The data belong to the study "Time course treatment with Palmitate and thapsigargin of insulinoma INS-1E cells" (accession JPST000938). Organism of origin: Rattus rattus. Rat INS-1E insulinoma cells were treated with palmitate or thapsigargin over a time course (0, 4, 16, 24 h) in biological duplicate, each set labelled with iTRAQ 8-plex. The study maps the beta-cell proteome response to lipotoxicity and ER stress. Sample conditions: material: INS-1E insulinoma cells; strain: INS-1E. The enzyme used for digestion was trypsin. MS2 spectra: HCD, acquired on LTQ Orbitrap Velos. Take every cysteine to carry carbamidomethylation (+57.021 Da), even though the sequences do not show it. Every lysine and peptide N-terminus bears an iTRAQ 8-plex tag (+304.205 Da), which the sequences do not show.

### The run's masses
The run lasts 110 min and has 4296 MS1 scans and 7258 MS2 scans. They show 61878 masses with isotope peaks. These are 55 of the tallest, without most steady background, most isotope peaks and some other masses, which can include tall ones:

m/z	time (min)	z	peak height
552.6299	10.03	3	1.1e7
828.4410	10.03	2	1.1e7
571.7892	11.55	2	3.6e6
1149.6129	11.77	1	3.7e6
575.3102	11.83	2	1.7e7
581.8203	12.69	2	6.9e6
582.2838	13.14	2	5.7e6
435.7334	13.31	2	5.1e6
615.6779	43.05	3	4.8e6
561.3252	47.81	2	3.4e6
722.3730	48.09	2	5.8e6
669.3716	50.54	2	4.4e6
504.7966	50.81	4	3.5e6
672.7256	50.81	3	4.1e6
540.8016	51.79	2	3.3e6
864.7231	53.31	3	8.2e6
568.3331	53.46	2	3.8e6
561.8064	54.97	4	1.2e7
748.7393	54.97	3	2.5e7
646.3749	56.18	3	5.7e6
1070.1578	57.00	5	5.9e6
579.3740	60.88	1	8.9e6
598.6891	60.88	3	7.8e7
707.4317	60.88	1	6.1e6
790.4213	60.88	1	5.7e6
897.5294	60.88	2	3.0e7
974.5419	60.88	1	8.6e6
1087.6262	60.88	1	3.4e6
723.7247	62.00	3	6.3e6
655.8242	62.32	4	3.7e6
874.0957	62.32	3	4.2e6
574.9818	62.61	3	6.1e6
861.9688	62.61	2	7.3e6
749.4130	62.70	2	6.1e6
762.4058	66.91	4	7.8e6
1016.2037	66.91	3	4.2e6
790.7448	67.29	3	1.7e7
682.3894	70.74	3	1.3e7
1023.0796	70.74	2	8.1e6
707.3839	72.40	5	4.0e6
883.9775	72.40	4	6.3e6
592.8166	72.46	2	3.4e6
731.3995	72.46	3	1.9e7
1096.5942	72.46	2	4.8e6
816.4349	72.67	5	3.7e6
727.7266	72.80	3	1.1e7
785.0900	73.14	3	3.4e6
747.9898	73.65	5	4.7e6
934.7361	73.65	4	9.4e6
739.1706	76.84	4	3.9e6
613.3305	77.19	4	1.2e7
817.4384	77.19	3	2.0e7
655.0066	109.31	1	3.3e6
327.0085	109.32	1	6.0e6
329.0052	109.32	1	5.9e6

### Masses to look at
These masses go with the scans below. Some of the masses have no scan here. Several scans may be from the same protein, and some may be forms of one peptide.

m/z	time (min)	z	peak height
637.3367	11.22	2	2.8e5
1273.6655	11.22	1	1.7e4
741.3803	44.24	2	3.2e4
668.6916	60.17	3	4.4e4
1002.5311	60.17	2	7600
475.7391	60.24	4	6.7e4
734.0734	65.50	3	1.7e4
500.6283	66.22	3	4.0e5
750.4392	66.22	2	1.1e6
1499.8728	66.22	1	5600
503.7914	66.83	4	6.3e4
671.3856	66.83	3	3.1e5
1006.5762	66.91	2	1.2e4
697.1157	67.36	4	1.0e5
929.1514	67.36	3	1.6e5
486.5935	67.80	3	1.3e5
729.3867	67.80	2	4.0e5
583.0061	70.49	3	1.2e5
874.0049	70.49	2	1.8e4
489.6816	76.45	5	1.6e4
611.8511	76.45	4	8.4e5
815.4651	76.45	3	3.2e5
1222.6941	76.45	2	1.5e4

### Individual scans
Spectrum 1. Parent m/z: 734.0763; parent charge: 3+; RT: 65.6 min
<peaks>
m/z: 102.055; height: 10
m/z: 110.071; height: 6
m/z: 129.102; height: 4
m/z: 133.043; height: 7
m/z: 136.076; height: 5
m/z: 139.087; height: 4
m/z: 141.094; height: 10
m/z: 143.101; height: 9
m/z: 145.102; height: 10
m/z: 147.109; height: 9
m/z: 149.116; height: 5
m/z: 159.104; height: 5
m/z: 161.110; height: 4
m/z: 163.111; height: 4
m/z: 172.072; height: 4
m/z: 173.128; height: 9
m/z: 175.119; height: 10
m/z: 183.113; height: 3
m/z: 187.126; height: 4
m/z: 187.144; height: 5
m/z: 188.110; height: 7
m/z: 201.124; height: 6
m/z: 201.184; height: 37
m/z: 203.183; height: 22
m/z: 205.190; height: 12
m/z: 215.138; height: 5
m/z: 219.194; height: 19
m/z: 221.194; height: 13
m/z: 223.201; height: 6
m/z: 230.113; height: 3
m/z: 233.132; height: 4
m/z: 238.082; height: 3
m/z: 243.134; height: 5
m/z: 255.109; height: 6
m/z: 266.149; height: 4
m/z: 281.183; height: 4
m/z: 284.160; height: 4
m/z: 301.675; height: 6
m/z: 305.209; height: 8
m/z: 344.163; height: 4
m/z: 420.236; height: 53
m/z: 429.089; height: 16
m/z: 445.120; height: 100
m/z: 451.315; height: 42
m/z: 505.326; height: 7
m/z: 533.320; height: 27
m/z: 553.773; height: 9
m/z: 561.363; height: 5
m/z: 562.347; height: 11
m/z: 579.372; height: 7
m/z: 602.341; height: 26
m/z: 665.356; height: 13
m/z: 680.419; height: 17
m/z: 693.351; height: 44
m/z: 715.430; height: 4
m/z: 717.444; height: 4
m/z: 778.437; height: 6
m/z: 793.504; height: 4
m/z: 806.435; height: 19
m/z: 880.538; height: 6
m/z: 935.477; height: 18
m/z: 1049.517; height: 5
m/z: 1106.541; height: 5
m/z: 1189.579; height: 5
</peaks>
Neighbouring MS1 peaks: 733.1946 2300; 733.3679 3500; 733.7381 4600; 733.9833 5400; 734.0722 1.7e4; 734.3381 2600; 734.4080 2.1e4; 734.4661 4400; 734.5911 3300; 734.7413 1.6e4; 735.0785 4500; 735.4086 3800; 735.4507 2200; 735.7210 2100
Explained peaks: 102.055 = imm(E), 133.043 = imm(C(cam)), 305.209 = tag ion, 420.236 = b1, 451.315 = y1, 505.326 = a2, 533.320 = b2, 561.363 = y2-H2O, 562.347 = y2-NH3, 579.372 = y2, 665.356 = a3, 680.419 = y3, 693.351 = b3, 778.437 = a4, 793.504 = y4, 806.435 = b4, 880.538 = y5, 935.477 = b5, 1049.517 = b6, 1106.541 = b7, 1189.579 = b8-H2O
Proposed peptide: DLCLENGTLSLTQK (confidence 99%)
Protein: DNA (cytosine-5)-methyltransferase 1 (Dnmt1, Q9Z330, Rattus norvegicus)

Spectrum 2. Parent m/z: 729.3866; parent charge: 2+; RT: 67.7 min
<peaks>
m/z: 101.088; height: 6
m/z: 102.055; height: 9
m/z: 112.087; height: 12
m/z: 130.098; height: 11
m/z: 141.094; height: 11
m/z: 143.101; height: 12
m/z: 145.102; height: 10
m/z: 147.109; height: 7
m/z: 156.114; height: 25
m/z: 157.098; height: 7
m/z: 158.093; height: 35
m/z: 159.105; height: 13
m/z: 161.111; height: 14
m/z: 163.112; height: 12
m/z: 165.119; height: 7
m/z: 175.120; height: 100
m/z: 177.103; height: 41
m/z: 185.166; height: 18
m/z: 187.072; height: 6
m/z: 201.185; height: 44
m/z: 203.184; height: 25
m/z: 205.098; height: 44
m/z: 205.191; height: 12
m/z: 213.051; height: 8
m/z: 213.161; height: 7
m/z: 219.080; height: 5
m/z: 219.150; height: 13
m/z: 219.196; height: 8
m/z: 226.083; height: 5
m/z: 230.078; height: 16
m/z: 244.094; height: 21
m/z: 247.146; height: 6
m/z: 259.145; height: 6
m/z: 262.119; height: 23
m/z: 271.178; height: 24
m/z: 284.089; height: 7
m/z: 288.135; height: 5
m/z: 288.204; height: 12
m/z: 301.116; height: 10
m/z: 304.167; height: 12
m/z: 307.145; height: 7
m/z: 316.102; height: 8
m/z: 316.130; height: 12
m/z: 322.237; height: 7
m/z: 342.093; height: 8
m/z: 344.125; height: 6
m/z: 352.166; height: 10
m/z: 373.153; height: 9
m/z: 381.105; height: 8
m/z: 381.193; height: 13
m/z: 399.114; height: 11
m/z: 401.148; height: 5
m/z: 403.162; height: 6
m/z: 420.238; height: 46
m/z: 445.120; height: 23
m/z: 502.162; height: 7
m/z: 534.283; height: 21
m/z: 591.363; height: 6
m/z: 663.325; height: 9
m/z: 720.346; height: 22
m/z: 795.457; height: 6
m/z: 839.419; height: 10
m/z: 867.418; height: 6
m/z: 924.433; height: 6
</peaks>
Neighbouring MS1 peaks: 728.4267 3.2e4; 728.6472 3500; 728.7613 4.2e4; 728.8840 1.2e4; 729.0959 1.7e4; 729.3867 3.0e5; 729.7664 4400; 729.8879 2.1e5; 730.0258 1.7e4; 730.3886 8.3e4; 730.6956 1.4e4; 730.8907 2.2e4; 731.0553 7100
Explained peaks: 102.055 = imm(E), 112.087 = imm(R-NH3), 158.093 = y1-NH3, 175.120 = y1, 262.119 = internal GFG, 271.178 = y2-NH3, 288.204 = y2, 301.116 = internal NEG, 304.167 = internal GFV, 352.166 = internal FGF, 420.238 = b1, 534.283 = b2, 591.363 = y5, 663.325 = b3, 720.346 = b4, 795.457 = y7, 839.419 = a5, 867.418 = b5, 924.433 = b6
Proposed peptide: DNEGFGFVLR (confidence 99%)
Protein: SH3 and multiple ankyrin repeat domains protein 2 (Shank2, Q9QX74, Rattus norvegicus)

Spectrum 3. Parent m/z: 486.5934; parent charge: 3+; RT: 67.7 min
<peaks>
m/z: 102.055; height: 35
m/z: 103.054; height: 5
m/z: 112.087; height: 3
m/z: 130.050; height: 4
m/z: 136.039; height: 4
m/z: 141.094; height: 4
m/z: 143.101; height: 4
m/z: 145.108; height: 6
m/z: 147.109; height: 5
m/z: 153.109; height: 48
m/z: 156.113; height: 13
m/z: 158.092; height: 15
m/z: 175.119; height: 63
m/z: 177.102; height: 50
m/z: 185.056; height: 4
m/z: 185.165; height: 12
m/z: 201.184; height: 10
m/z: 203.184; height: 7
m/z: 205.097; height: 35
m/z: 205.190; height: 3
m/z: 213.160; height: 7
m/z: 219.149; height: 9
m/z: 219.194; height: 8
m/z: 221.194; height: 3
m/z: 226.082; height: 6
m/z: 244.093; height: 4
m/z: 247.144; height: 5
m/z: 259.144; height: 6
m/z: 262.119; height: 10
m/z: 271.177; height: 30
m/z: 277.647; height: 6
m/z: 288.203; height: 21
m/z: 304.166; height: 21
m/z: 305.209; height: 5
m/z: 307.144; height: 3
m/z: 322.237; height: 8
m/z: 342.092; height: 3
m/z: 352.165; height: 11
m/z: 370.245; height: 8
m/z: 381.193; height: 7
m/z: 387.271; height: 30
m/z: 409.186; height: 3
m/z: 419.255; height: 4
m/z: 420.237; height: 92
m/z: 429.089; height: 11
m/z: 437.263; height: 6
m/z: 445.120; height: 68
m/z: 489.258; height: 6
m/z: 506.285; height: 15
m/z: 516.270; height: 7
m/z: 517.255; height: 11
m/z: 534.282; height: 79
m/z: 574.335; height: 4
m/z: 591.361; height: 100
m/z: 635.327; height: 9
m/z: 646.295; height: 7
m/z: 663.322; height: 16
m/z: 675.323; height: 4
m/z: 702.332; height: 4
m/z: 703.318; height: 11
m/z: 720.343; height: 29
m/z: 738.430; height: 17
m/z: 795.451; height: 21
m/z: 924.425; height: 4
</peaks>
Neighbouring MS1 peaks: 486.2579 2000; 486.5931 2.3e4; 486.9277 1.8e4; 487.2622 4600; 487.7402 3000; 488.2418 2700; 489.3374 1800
Same neutral mass as scan 2, in a different charge state and at about the same time. The peaks in common include scan 2's b1, b2, b3, b4, y1, y2, y5 and y7.
Explained peaks: 102.055 = imm(E), 112.087 = imm(R-NH3), 158.092 = y1-NH3, 175.119 = y1, 177.102 = internal GF-CO, 185.165 = internal VL-CO, 205.097 = internal GF, 213.160 = internal VL, 219.149 = internal FV-CO, 226.082 = internal NE-H2O, 244.093 = internal NE, 247.144 = internal FV, 262.119 = internal GFG, 271.177 = y2-NH3, 288.203 = y2, 304.166 = internal GFV, 305.209 = tag ion, 352.165 = internal FGF, 370.245 = y3-NH3, 387.271 = y3, 409.186 = internal GFGF, 420.237 = b1, 506.285 = a2, 516.270 = b2-H2O, 517.255 = b2-NH3, 534.282 = b2, 574.335 = y5-NH3, 591.361 = y5, 635.327 = a3, 646.295 = b3-NH3, 663.322 = b3, 702.332 = b4-H2O, 703.318 = b4-NH3, 720.343 = b4, 738.430 = y6, 795.451 = y7
Proposed peptide: DNEGFGFVLR (confidence 99%)
Protein: SH3 and multiple ankyrin repeat domains protein 2 (Shank2, Q9QX74, Rattus norvegicus)

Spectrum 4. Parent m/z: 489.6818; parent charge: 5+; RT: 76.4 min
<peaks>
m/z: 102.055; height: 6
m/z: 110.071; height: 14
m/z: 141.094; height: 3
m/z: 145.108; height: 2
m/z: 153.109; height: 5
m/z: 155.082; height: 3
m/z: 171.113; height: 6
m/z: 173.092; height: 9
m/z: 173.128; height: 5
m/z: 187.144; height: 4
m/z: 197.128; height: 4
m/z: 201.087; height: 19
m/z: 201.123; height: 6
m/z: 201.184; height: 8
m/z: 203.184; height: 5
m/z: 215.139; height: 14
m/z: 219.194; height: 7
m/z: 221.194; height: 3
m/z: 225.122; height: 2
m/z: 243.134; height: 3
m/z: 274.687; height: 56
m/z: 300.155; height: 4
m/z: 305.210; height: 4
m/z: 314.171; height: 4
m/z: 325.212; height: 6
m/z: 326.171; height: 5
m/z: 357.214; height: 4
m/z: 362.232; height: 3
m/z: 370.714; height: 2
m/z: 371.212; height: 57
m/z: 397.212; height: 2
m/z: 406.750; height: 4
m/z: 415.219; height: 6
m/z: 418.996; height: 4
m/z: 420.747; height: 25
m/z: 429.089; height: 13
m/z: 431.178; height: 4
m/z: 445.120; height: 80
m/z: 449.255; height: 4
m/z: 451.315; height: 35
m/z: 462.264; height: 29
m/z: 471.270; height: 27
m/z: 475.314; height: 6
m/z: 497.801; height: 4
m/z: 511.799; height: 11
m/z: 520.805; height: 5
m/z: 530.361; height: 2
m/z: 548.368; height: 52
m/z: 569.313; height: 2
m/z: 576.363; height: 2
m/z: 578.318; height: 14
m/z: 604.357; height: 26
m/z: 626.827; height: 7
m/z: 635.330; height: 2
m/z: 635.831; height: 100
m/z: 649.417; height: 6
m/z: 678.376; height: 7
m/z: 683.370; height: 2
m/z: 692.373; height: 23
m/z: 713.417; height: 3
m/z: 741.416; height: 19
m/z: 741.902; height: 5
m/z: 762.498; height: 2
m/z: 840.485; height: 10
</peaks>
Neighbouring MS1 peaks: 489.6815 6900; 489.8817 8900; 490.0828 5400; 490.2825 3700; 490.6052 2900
Explained peaks: 102.055 = imm(E), 110.071 = imm(H), 171.113 = internal VA, 173.092 = internal AE-CO, 173.128 = internal VT-CO, 187.144 = internal IT-CO, 197.128 = internal IT-H2O, 201.087 = internal AE, 201.123 = internal VT, 215.139 = internal IT, 225.122 = internal LE-H2O, 243.134 = internal LE, 274.687 = y2²⁺, 300.155 = internal VAE, 305.210 = tag ion, 314.171 = internal AEI, 325.212 = y3²⁺, 362.232 = b1, 371.212 = b4²⁺, 415.219 = internal VTVD, 420.747 = b5²⁺, 431.178 = internal TVDD, 451.315 = y1, 462.264 = b6-H2O²⁺, 471.270 = b6²⁺, 475.314 = b2, 511.799 = b7-H2O²⁺, 520.805 = b7²⁺, 530.361 = y2-H2O, 548.368 = y2, 569.313 = b8-H2O²⁺, 576.363 = a3, 578.318 = b8²⁺, 604.357 = b3, 626.827 = b9-H2O²⁺, 635.831 = b9²⁺, 649.417 = y3, 683.370 = b10-H2O²⁺, 692.373 = b10²⁺, 713.417 = a4, 741.416 = b4, 741.902 = b11²⁺, 762.498 = y4, 840.485 = b5
Proposed peptide: GLEHVTVDDLVAEITPK (confidence 99%)
Protein: Transcription and mRNA export factor ENY2 (Eny2, A6HRB2, Rattus norvegicus)

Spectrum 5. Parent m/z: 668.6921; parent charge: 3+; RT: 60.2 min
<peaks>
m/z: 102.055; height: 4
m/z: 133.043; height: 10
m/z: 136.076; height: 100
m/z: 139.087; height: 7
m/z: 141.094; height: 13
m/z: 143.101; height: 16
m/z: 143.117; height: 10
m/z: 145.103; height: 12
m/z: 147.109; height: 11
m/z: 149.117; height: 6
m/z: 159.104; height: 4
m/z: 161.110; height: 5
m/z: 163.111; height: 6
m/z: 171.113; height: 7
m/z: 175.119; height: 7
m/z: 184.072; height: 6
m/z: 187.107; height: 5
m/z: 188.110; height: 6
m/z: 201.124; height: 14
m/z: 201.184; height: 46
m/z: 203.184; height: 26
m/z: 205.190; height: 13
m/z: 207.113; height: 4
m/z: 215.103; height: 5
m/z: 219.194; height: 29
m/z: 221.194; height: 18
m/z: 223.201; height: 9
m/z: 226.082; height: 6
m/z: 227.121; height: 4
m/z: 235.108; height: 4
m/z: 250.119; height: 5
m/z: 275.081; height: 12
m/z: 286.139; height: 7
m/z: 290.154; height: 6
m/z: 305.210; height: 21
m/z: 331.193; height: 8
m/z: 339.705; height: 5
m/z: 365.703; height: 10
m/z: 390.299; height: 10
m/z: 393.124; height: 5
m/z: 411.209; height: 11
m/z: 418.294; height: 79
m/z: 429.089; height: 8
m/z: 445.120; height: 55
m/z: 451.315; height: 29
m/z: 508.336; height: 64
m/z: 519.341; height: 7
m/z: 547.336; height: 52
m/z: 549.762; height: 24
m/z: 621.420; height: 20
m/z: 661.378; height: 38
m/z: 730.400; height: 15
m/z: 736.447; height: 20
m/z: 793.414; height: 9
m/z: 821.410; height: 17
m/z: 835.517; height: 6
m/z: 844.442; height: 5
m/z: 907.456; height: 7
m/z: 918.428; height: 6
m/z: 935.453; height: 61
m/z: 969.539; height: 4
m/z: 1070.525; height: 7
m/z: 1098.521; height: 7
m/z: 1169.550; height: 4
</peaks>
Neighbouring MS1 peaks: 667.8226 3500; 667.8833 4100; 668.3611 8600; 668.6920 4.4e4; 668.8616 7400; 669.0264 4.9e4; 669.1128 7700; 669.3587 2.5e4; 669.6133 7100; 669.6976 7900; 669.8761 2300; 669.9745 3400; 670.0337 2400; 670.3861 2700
Explained peaks: 102.055 = imm(E), 133.043 = imm(C(cam)), 136.076 = imm(Y), 143.117 = internal AV-CO, 171.113 = internal AV, 187.107 = internal VD-CO, 207.113 = internal YA-CO, 215.103 = internal VD, 235.108 = internal YA, 275.081 = internal NC, 286.139 = internal AVD, 305.210 = tag ion, 390.299 = a1, 418.294 = b1, 451.315 = y1, 508.336 = y2, 519.341 = a2, 547.336 = b2, 621.420 = y3, 661.378 = b3, 736.447 = y4, 793.414 = a4, 821.410 = b4, 835.517 = y5, 907.456 = a5, 918.428 = b5-NH3, 935.453 = b5, 1070.525 = a6, 1098.521 = b6, 1169.550 = b7
Proposed peptide: LENCNYAVDLGK (confidence 99%)
Protein: Lymphocyte cytosolic protein 1 (Lcp1, A0A8I6G984, Rattus norvegicus)

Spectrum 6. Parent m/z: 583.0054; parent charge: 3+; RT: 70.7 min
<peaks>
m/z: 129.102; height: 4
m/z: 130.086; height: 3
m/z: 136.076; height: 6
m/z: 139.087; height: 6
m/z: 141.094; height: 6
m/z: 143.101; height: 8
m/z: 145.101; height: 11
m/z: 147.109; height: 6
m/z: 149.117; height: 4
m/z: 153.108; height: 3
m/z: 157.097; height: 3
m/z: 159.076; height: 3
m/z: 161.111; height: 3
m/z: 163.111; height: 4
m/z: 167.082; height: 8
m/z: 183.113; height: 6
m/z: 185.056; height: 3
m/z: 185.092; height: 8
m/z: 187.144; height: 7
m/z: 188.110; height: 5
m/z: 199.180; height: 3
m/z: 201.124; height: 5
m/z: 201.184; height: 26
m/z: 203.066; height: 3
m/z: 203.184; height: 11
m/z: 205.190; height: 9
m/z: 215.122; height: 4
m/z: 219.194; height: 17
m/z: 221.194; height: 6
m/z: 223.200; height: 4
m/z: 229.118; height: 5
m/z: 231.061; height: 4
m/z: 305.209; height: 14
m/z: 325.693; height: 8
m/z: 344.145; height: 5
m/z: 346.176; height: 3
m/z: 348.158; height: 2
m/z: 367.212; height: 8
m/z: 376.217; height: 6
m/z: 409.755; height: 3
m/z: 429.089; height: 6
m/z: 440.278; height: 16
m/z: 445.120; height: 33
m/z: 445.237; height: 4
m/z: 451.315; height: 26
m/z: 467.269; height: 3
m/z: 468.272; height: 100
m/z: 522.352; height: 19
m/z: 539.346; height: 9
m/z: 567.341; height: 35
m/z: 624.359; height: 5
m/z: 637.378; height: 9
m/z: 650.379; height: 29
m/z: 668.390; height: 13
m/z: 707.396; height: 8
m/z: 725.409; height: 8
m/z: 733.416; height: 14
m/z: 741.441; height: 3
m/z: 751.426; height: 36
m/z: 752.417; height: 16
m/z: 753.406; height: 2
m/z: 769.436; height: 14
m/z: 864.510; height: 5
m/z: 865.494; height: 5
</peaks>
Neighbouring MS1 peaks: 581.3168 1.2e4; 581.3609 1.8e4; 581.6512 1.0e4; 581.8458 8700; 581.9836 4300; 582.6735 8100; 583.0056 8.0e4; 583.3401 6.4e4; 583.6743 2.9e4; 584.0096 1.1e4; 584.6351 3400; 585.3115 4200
Explained peaks: 136.076 = imm(Y), 183.113 = internal VT-H2O, 201.124 = internal VT, 203.066 = internal DD-CO, 229.118 = internal LD, 231.061 = internal DD, 305.209 = tag ion, 344.145 = internal LDD, 440.278 = a1, 451.315 = y1, 468.272 = b1, 522.352 = y2, 539.346 = a2, 567.341 = b2, 637.378 = y3, 650.379 = b3-H2O, 668.390 = b3, 741.441 = a4, 751.426 = b4-H2O, 752.417 = b4-H2O 13C, 769.436 = b4, 864.510 = b5-H2O, 865.494 = y5
Proposed peptide: YVTTILDDAK (confidence 99%)
Protein: Transcription initiation factor TFIID subunit 9B (Taf9b, Q62880, Rattus norvegicus) (or a close relative)

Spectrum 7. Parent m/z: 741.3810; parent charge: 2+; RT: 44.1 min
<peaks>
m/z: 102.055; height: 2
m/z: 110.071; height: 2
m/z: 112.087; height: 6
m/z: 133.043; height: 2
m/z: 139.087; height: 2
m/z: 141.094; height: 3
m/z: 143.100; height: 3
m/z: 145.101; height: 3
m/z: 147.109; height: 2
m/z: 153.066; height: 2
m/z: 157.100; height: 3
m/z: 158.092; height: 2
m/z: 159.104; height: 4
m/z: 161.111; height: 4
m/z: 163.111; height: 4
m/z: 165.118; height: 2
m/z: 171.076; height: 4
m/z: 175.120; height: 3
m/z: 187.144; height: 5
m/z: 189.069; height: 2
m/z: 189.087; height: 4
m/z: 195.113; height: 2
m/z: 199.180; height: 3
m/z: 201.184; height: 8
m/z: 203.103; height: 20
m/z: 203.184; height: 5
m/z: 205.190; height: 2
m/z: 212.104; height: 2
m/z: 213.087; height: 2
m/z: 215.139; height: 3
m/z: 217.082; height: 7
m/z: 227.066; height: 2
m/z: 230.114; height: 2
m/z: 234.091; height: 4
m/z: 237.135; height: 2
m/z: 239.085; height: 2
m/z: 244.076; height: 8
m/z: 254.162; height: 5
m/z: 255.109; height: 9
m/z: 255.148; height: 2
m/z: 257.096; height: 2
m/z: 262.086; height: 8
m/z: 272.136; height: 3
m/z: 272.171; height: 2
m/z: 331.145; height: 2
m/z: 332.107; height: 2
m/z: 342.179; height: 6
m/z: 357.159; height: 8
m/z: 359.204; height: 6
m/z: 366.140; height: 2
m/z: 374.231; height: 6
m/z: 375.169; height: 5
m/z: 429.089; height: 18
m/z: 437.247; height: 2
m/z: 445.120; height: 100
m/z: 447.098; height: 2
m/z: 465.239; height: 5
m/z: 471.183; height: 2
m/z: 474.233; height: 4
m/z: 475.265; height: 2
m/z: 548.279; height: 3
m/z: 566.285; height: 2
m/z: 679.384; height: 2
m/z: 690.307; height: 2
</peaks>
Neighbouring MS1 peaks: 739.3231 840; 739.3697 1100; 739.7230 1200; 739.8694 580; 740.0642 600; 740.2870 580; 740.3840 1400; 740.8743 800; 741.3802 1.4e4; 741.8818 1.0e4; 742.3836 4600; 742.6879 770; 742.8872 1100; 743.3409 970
Explained peaks: 102.055 = imm(E), 112.087 = imm(R-NH3), 133.043 = imm(C(cam)), 203.103 = y2, 342.179 = y3-NH3, 359.204 = y3, 437.247 = a1, 465.239 = b1, 474.233 = y4, 548.279 = b2-H2O, 566.285 = b2, 679.384 = b3, 690.307 = y6
Proposed peptide: CTLISEDRPS (confidence 90%)
Protein: Octanoyl-[acyl-carrier-protein]:protein N-octanoyltransferase LIPT2, mitochondrial (Lipt2, A6I6L6, Rattus norvegicus)

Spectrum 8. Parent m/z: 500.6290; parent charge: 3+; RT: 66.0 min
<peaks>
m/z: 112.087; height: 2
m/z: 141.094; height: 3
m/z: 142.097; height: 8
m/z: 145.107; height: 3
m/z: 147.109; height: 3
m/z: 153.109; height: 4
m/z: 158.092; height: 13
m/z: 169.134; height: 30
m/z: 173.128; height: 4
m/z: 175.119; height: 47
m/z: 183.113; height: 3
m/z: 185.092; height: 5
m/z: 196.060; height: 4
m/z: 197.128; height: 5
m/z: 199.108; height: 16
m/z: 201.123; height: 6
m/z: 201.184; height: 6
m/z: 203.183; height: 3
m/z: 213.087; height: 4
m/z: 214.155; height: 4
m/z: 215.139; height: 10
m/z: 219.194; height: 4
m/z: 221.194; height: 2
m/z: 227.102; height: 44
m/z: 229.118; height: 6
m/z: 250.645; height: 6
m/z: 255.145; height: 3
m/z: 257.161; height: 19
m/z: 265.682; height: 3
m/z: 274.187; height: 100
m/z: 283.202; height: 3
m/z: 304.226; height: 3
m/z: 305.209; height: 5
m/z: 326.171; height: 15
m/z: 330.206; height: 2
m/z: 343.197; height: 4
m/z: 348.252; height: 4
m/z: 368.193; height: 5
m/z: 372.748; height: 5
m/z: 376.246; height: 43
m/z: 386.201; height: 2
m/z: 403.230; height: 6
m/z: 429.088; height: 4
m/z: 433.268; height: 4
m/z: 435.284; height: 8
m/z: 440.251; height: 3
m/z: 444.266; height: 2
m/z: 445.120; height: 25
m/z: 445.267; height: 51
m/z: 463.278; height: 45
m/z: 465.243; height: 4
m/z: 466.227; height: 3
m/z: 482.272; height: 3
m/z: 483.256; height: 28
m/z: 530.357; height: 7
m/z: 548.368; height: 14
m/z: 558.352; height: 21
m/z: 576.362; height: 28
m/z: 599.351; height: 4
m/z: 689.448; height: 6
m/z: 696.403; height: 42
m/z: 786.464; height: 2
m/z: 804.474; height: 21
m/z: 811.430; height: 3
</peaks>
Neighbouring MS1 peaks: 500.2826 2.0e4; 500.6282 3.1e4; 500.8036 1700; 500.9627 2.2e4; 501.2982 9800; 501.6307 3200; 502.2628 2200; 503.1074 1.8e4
Explained peaks: 112.087 = imm(R-NH3), 158.092 = y1-NH3, 169.134 = internal PV-CO, 173.128 = internal SL-CO, 175.119 = y1, 183.113 = internal SL-H2O, 185.092 = internal DP-CO, 197.128 = internal PV, 199.108 = internal PE-CO, 201.123 = internal SL, 213.087 = internal DP, 227.102 = internal PE, 229.118 = internal LD, 250.645 = y4²⁺, 257.161 = y2-NH3, 274.187 = y2, 305.209 = tag ion, 326.171 = internal LDP, 348.252 = a1, 376.246 = b1, 386.201 = y3-NH3, 403.230 = y3, 435.284 = a2, 445.267 = b2-H2O, 463.278 = b2, 482.272 = y4-H2O, 483.256 = y4-NH3, 548.368 = a3, 558.352 = b3-H2O, 576.362 = b3, 599.351 = y5, 689.448 = b4, 696.403 = y6, 786.464 = b5-H2O, 804.474 = b5, 811.430 = y7
Proposed peptide: ASLLDPVPEVR (confidence 99%)
Protein: Stalled ribosome sensor GCN1 (Gcn1, F1LRI5, Rattus norvegicus)

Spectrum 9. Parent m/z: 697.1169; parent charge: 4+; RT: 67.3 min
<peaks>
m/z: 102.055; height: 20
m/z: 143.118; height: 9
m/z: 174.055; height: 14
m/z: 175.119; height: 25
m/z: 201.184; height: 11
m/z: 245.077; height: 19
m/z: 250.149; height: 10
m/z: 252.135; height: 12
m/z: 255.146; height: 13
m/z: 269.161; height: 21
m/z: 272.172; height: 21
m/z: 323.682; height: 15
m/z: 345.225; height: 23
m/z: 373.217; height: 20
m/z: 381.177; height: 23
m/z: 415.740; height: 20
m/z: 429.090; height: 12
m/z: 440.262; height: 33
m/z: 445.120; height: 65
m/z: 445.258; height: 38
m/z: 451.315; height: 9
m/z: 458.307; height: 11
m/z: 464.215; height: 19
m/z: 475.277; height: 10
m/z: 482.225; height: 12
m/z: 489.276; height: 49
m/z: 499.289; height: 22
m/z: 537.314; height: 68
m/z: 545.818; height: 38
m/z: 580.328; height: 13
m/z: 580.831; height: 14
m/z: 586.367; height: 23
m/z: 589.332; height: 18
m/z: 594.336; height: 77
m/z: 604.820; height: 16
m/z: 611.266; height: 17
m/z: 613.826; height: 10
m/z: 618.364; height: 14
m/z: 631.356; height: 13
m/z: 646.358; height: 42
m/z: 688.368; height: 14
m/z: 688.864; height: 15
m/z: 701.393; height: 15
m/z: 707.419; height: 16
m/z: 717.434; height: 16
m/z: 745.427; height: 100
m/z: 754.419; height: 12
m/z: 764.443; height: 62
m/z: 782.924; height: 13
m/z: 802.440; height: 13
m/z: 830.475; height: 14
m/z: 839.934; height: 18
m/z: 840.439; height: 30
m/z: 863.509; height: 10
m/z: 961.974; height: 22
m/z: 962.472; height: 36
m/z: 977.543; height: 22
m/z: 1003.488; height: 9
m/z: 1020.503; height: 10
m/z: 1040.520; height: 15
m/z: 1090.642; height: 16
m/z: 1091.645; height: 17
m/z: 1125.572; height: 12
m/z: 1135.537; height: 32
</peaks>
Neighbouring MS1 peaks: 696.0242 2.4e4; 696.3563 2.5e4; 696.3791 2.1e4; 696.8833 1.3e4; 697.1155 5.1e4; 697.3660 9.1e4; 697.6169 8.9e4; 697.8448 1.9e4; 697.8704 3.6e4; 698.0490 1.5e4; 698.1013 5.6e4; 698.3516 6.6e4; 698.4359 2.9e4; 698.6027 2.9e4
Explained peaks: 102.055 = imm(E), 175.119 = y1, 245.077 = internal DE, 252.135 = internal GPP, 255.146 = y2-NH3, 269.161 = y5²⁺, 272.172 = y2, 415.740 = b5²⁺, 440.262 = y4, 489.276 = b6²⁺, 537.314 = y5, 545.818 = b7²⁺, 580.328 = b8-H2O²⁺, 580.831 = b8-H2O²⁺ 13C, 589.332 = b8²⁺, 594.336 = y6, 688.368 = b10-H2O²⁺, 688.864 = b10-NH3²⁺, 707.419 = y7, 764.443 = y8, 830.475 = b5, 839.934 = b13²⁺, 840.439 = b13²⁺ 13C, 863.509 = y9, 961.974 = b15²⁺, 962.472 = b15²⁺ 13C, 977.543 = b6, 1090.642 = b7, 1091.645 = b7 13C
Proposed peptide: RNSPAFLSTDLGDEDVGLGPPAPR (confidence 99%)
Protein: SH3 and multiple ankyrin repeat domains protein 2 (Shank2, Q9QX74, Rattus norvegicus)

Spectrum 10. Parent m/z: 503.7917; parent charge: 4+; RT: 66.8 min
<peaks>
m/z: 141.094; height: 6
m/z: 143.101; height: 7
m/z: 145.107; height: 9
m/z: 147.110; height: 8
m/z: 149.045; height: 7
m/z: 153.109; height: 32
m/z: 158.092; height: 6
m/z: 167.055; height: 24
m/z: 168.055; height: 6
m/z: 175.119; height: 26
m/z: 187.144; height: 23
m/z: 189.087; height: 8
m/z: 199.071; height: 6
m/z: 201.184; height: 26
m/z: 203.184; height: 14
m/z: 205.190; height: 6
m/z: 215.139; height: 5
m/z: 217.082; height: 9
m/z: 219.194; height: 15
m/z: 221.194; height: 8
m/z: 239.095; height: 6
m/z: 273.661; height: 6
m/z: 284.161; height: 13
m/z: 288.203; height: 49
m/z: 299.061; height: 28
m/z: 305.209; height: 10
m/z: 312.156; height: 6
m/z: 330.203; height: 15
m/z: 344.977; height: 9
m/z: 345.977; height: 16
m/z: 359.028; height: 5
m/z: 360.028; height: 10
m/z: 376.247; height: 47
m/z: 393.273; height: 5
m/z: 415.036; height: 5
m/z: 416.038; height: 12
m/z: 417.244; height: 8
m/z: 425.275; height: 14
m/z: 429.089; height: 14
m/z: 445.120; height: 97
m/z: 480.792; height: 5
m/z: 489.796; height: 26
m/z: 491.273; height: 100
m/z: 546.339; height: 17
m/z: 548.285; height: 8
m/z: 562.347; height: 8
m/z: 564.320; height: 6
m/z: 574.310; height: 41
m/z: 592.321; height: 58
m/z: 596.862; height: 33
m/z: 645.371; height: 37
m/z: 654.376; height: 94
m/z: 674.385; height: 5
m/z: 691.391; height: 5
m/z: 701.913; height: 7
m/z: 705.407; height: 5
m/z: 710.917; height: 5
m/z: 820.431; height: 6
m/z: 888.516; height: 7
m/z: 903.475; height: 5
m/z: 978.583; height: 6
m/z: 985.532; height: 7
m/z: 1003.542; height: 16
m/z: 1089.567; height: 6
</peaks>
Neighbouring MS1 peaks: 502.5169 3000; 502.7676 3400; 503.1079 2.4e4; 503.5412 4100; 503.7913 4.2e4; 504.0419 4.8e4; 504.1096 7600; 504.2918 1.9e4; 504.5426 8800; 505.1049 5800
Explained peaks: 158.092 = y1-NH3, 175.119 = y1, 187.144 = internal TI-CO, 189.087 = internal DT-CO, 199.071 = internal DT-H2O, 215.139 = internal TI, 217.082 = internal DT, 288.203 = y2, 305.209 = tag ion, 376.247 = b1, 417.244 = y3, 425.275 = y4²⁺, 480.792 = y5-H2O²⁺, 489.796 = y5²⁺, 491.273 = b2, 546.339 = y6²⁺, 562.347 = internal EK, 564.320 = a3, 574.310 = b3-H2O, 592.321 = b3, 596.862 = y7²⁺, 645.371 = y8-H2O²⁺, 654.376 = y8²⁺, 691.391 = internal EKE, 701.913 = y9-H2O²⁺, 705.407 = b4, 710.917 = y9²⁺, 820.431 = b5, 903.475 = b6-H2O, 978.583 = y5
Proposed peptide: ADTIDTIEKEIR (confidence 99%)
Protein: Ubiquitin carboxyl-terminal hydrolase 15 (Usp15, Q9R085, Rattus norvegicus)

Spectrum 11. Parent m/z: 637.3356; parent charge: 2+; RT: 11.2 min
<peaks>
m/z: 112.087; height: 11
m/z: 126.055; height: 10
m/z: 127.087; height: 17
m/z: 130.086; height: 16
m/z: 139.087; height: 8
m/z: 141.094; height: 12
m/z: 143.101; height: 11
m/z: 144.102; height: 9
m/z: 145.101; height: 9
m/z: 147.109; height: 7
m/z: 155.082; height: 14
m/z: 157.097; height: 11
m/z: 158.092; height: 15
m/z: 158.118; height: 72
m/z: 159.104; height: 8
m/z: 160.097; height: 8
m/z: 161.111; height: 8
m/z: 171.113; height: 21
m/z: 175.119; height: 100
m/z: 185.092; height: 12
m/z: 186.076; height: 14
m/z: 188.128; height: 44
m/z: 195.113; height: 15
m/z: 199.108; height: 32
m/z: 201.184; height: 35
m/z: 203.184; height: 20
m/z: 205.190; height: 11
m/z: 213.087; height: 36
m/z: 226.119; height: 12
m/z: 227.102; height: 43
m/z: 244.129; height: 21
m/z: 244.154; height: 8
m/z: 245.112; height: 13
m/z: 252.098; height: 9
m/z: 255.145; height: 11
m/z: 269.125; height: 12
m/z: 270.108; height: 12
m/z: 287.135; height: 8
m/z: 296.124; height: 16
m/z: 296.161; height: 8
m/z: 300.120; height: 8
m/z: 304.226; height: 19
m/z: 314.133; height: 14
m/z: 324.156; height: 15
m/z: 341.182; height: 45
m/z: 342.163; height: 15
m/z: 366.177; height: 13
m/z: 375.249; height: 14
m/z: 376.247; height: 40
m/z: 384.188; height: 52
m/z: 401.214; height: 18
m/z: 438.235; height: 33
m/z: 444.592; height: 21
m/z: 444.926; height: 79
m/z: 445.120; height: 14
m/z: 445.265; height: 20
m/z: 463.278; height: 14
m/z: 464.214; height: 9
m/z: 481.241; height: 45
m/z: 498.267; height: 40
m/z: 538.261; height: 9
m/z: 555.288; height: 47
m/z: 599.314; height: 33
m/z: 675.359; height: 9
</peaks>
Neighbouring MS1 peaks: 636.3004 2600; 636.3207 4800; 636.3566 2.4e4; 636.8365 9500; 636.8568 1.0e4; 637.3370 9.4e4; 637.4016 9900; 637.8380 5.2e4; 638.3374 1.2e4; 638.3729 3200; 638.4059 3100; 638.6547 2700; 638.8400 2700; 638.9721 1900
Explained peaks: 112.087 = imm(R-NH3), 158.092 = y1-NH3, 175.119 = y1, 287.135 = y2-NH3, 296.124 = internal PDT-H2O, 296.161 = internal TPP, 300.120 = internal SPD, 314.133 = internal PDT, 324.156 = internal PPE, 376.247 = b1, 384.188 = y3-NH3, 401.214 = y3, 463.278 = b2, 481.241 = y4-NH3, 498.267 = y4, 599.314 = y5, 675.359 = b4
Proposed peptide: ASPDTPPER (confidence 99%)
Protein: Stalled ribosome sensor GCN1 (Gcn1, F1LRI5, Rattus norvegicus)

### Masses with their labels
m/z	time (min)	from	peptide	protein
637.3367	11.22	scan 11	ASPDTPPER	Gcn1
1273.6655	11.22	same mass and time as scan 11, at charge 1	ASPDTPPER	Gcn1
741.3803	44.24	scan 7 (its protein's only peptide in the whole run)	CTLISEDRPS	Lipt2 (rests on one peptide)
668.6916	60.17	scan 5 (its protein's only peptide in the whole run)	LENCNYAVDLGK	Lcp1 (rests on one peptide)
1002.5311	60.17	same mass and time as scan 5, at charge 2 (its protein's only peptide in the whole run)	LENCNYAVDLGK	Lcp1 (rests on one peptide)
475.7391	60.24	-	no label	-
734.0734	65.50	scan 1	DLCLENGTLSLTQK	Dnmt1
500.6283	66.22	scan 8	ASLLDPVPEVR	Gcn1
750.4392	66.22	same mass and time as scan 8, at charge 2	ASLLDPVPEVR	Gcn1
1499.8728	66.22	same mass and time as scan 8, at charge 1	ASLLDPVPEVR	Gcn1
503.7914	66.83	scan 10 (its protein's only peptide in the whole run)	ADTIDTIEKEIR	Usp15 (rests on one peptide)
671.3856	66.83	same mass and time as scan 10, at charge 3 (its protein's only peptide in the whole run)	ADTIDTIEKEIR	Usp15 (rests on one peptide)
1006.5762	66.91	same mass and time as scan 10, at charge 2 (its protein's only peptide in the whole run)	ADTIDTIEKEIR	Usp15 (rests on one peptide)
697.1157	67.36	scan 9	RNSPAFLSTDLGDEDVGLGPPAPR	Shank2
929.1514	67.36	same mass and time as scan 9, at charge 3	RNSPAFLSTDLGDEDVGLGPPAPR	Shank2
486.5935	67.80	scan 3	DNEGFGFVLR	Shank2
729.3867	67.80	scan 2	DNEGFGFVLR	Shank2
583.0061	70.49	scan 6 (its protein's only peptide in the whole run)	YVTTILDDAK	Taf9b (or a close relative) (rests on one peptide)
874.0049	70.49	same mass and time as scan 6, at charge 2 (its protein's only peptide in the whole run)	YVTTILDDAK	Taf9b (or a close relative) (rests on one peptide)
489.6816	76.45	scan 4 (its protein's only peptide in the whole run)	GLEHVTVDDLVAEITPK	Eny2 (rests on one peptide)
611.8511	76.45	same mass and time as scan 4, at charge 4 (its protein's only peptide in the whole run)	GLEHVTVDDLVAEITPK	Eny2 (rests on one peptide)
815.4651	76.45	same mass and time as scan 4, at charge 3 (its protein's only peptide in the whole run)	GLEHVTVDDLVAEITPK	Eny2 (rests on one peptide)
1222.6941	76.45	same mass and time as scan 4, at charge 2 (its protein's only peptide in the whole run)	GLEHVTVDDLVAEITPK	Eny2 (rests on one peptide)

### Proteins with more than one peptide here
- Scans 2, 3 and 9: 2 peptides of SH3 and multiple ankyrin repeat domains protein 2 (Shank2, Q9QX74, Rattus norvegicus). These scans cover residues 255-264 and 722-745 of its 1474 residues.
- Scans 8 and 11: 2 peptides of Stalled ribosome sensor GCN1 (Gcn1, F1LRI5, Rattus norvegicus). These scans cover residues 1018-1026 and 1664-1674 of its 2671 residues.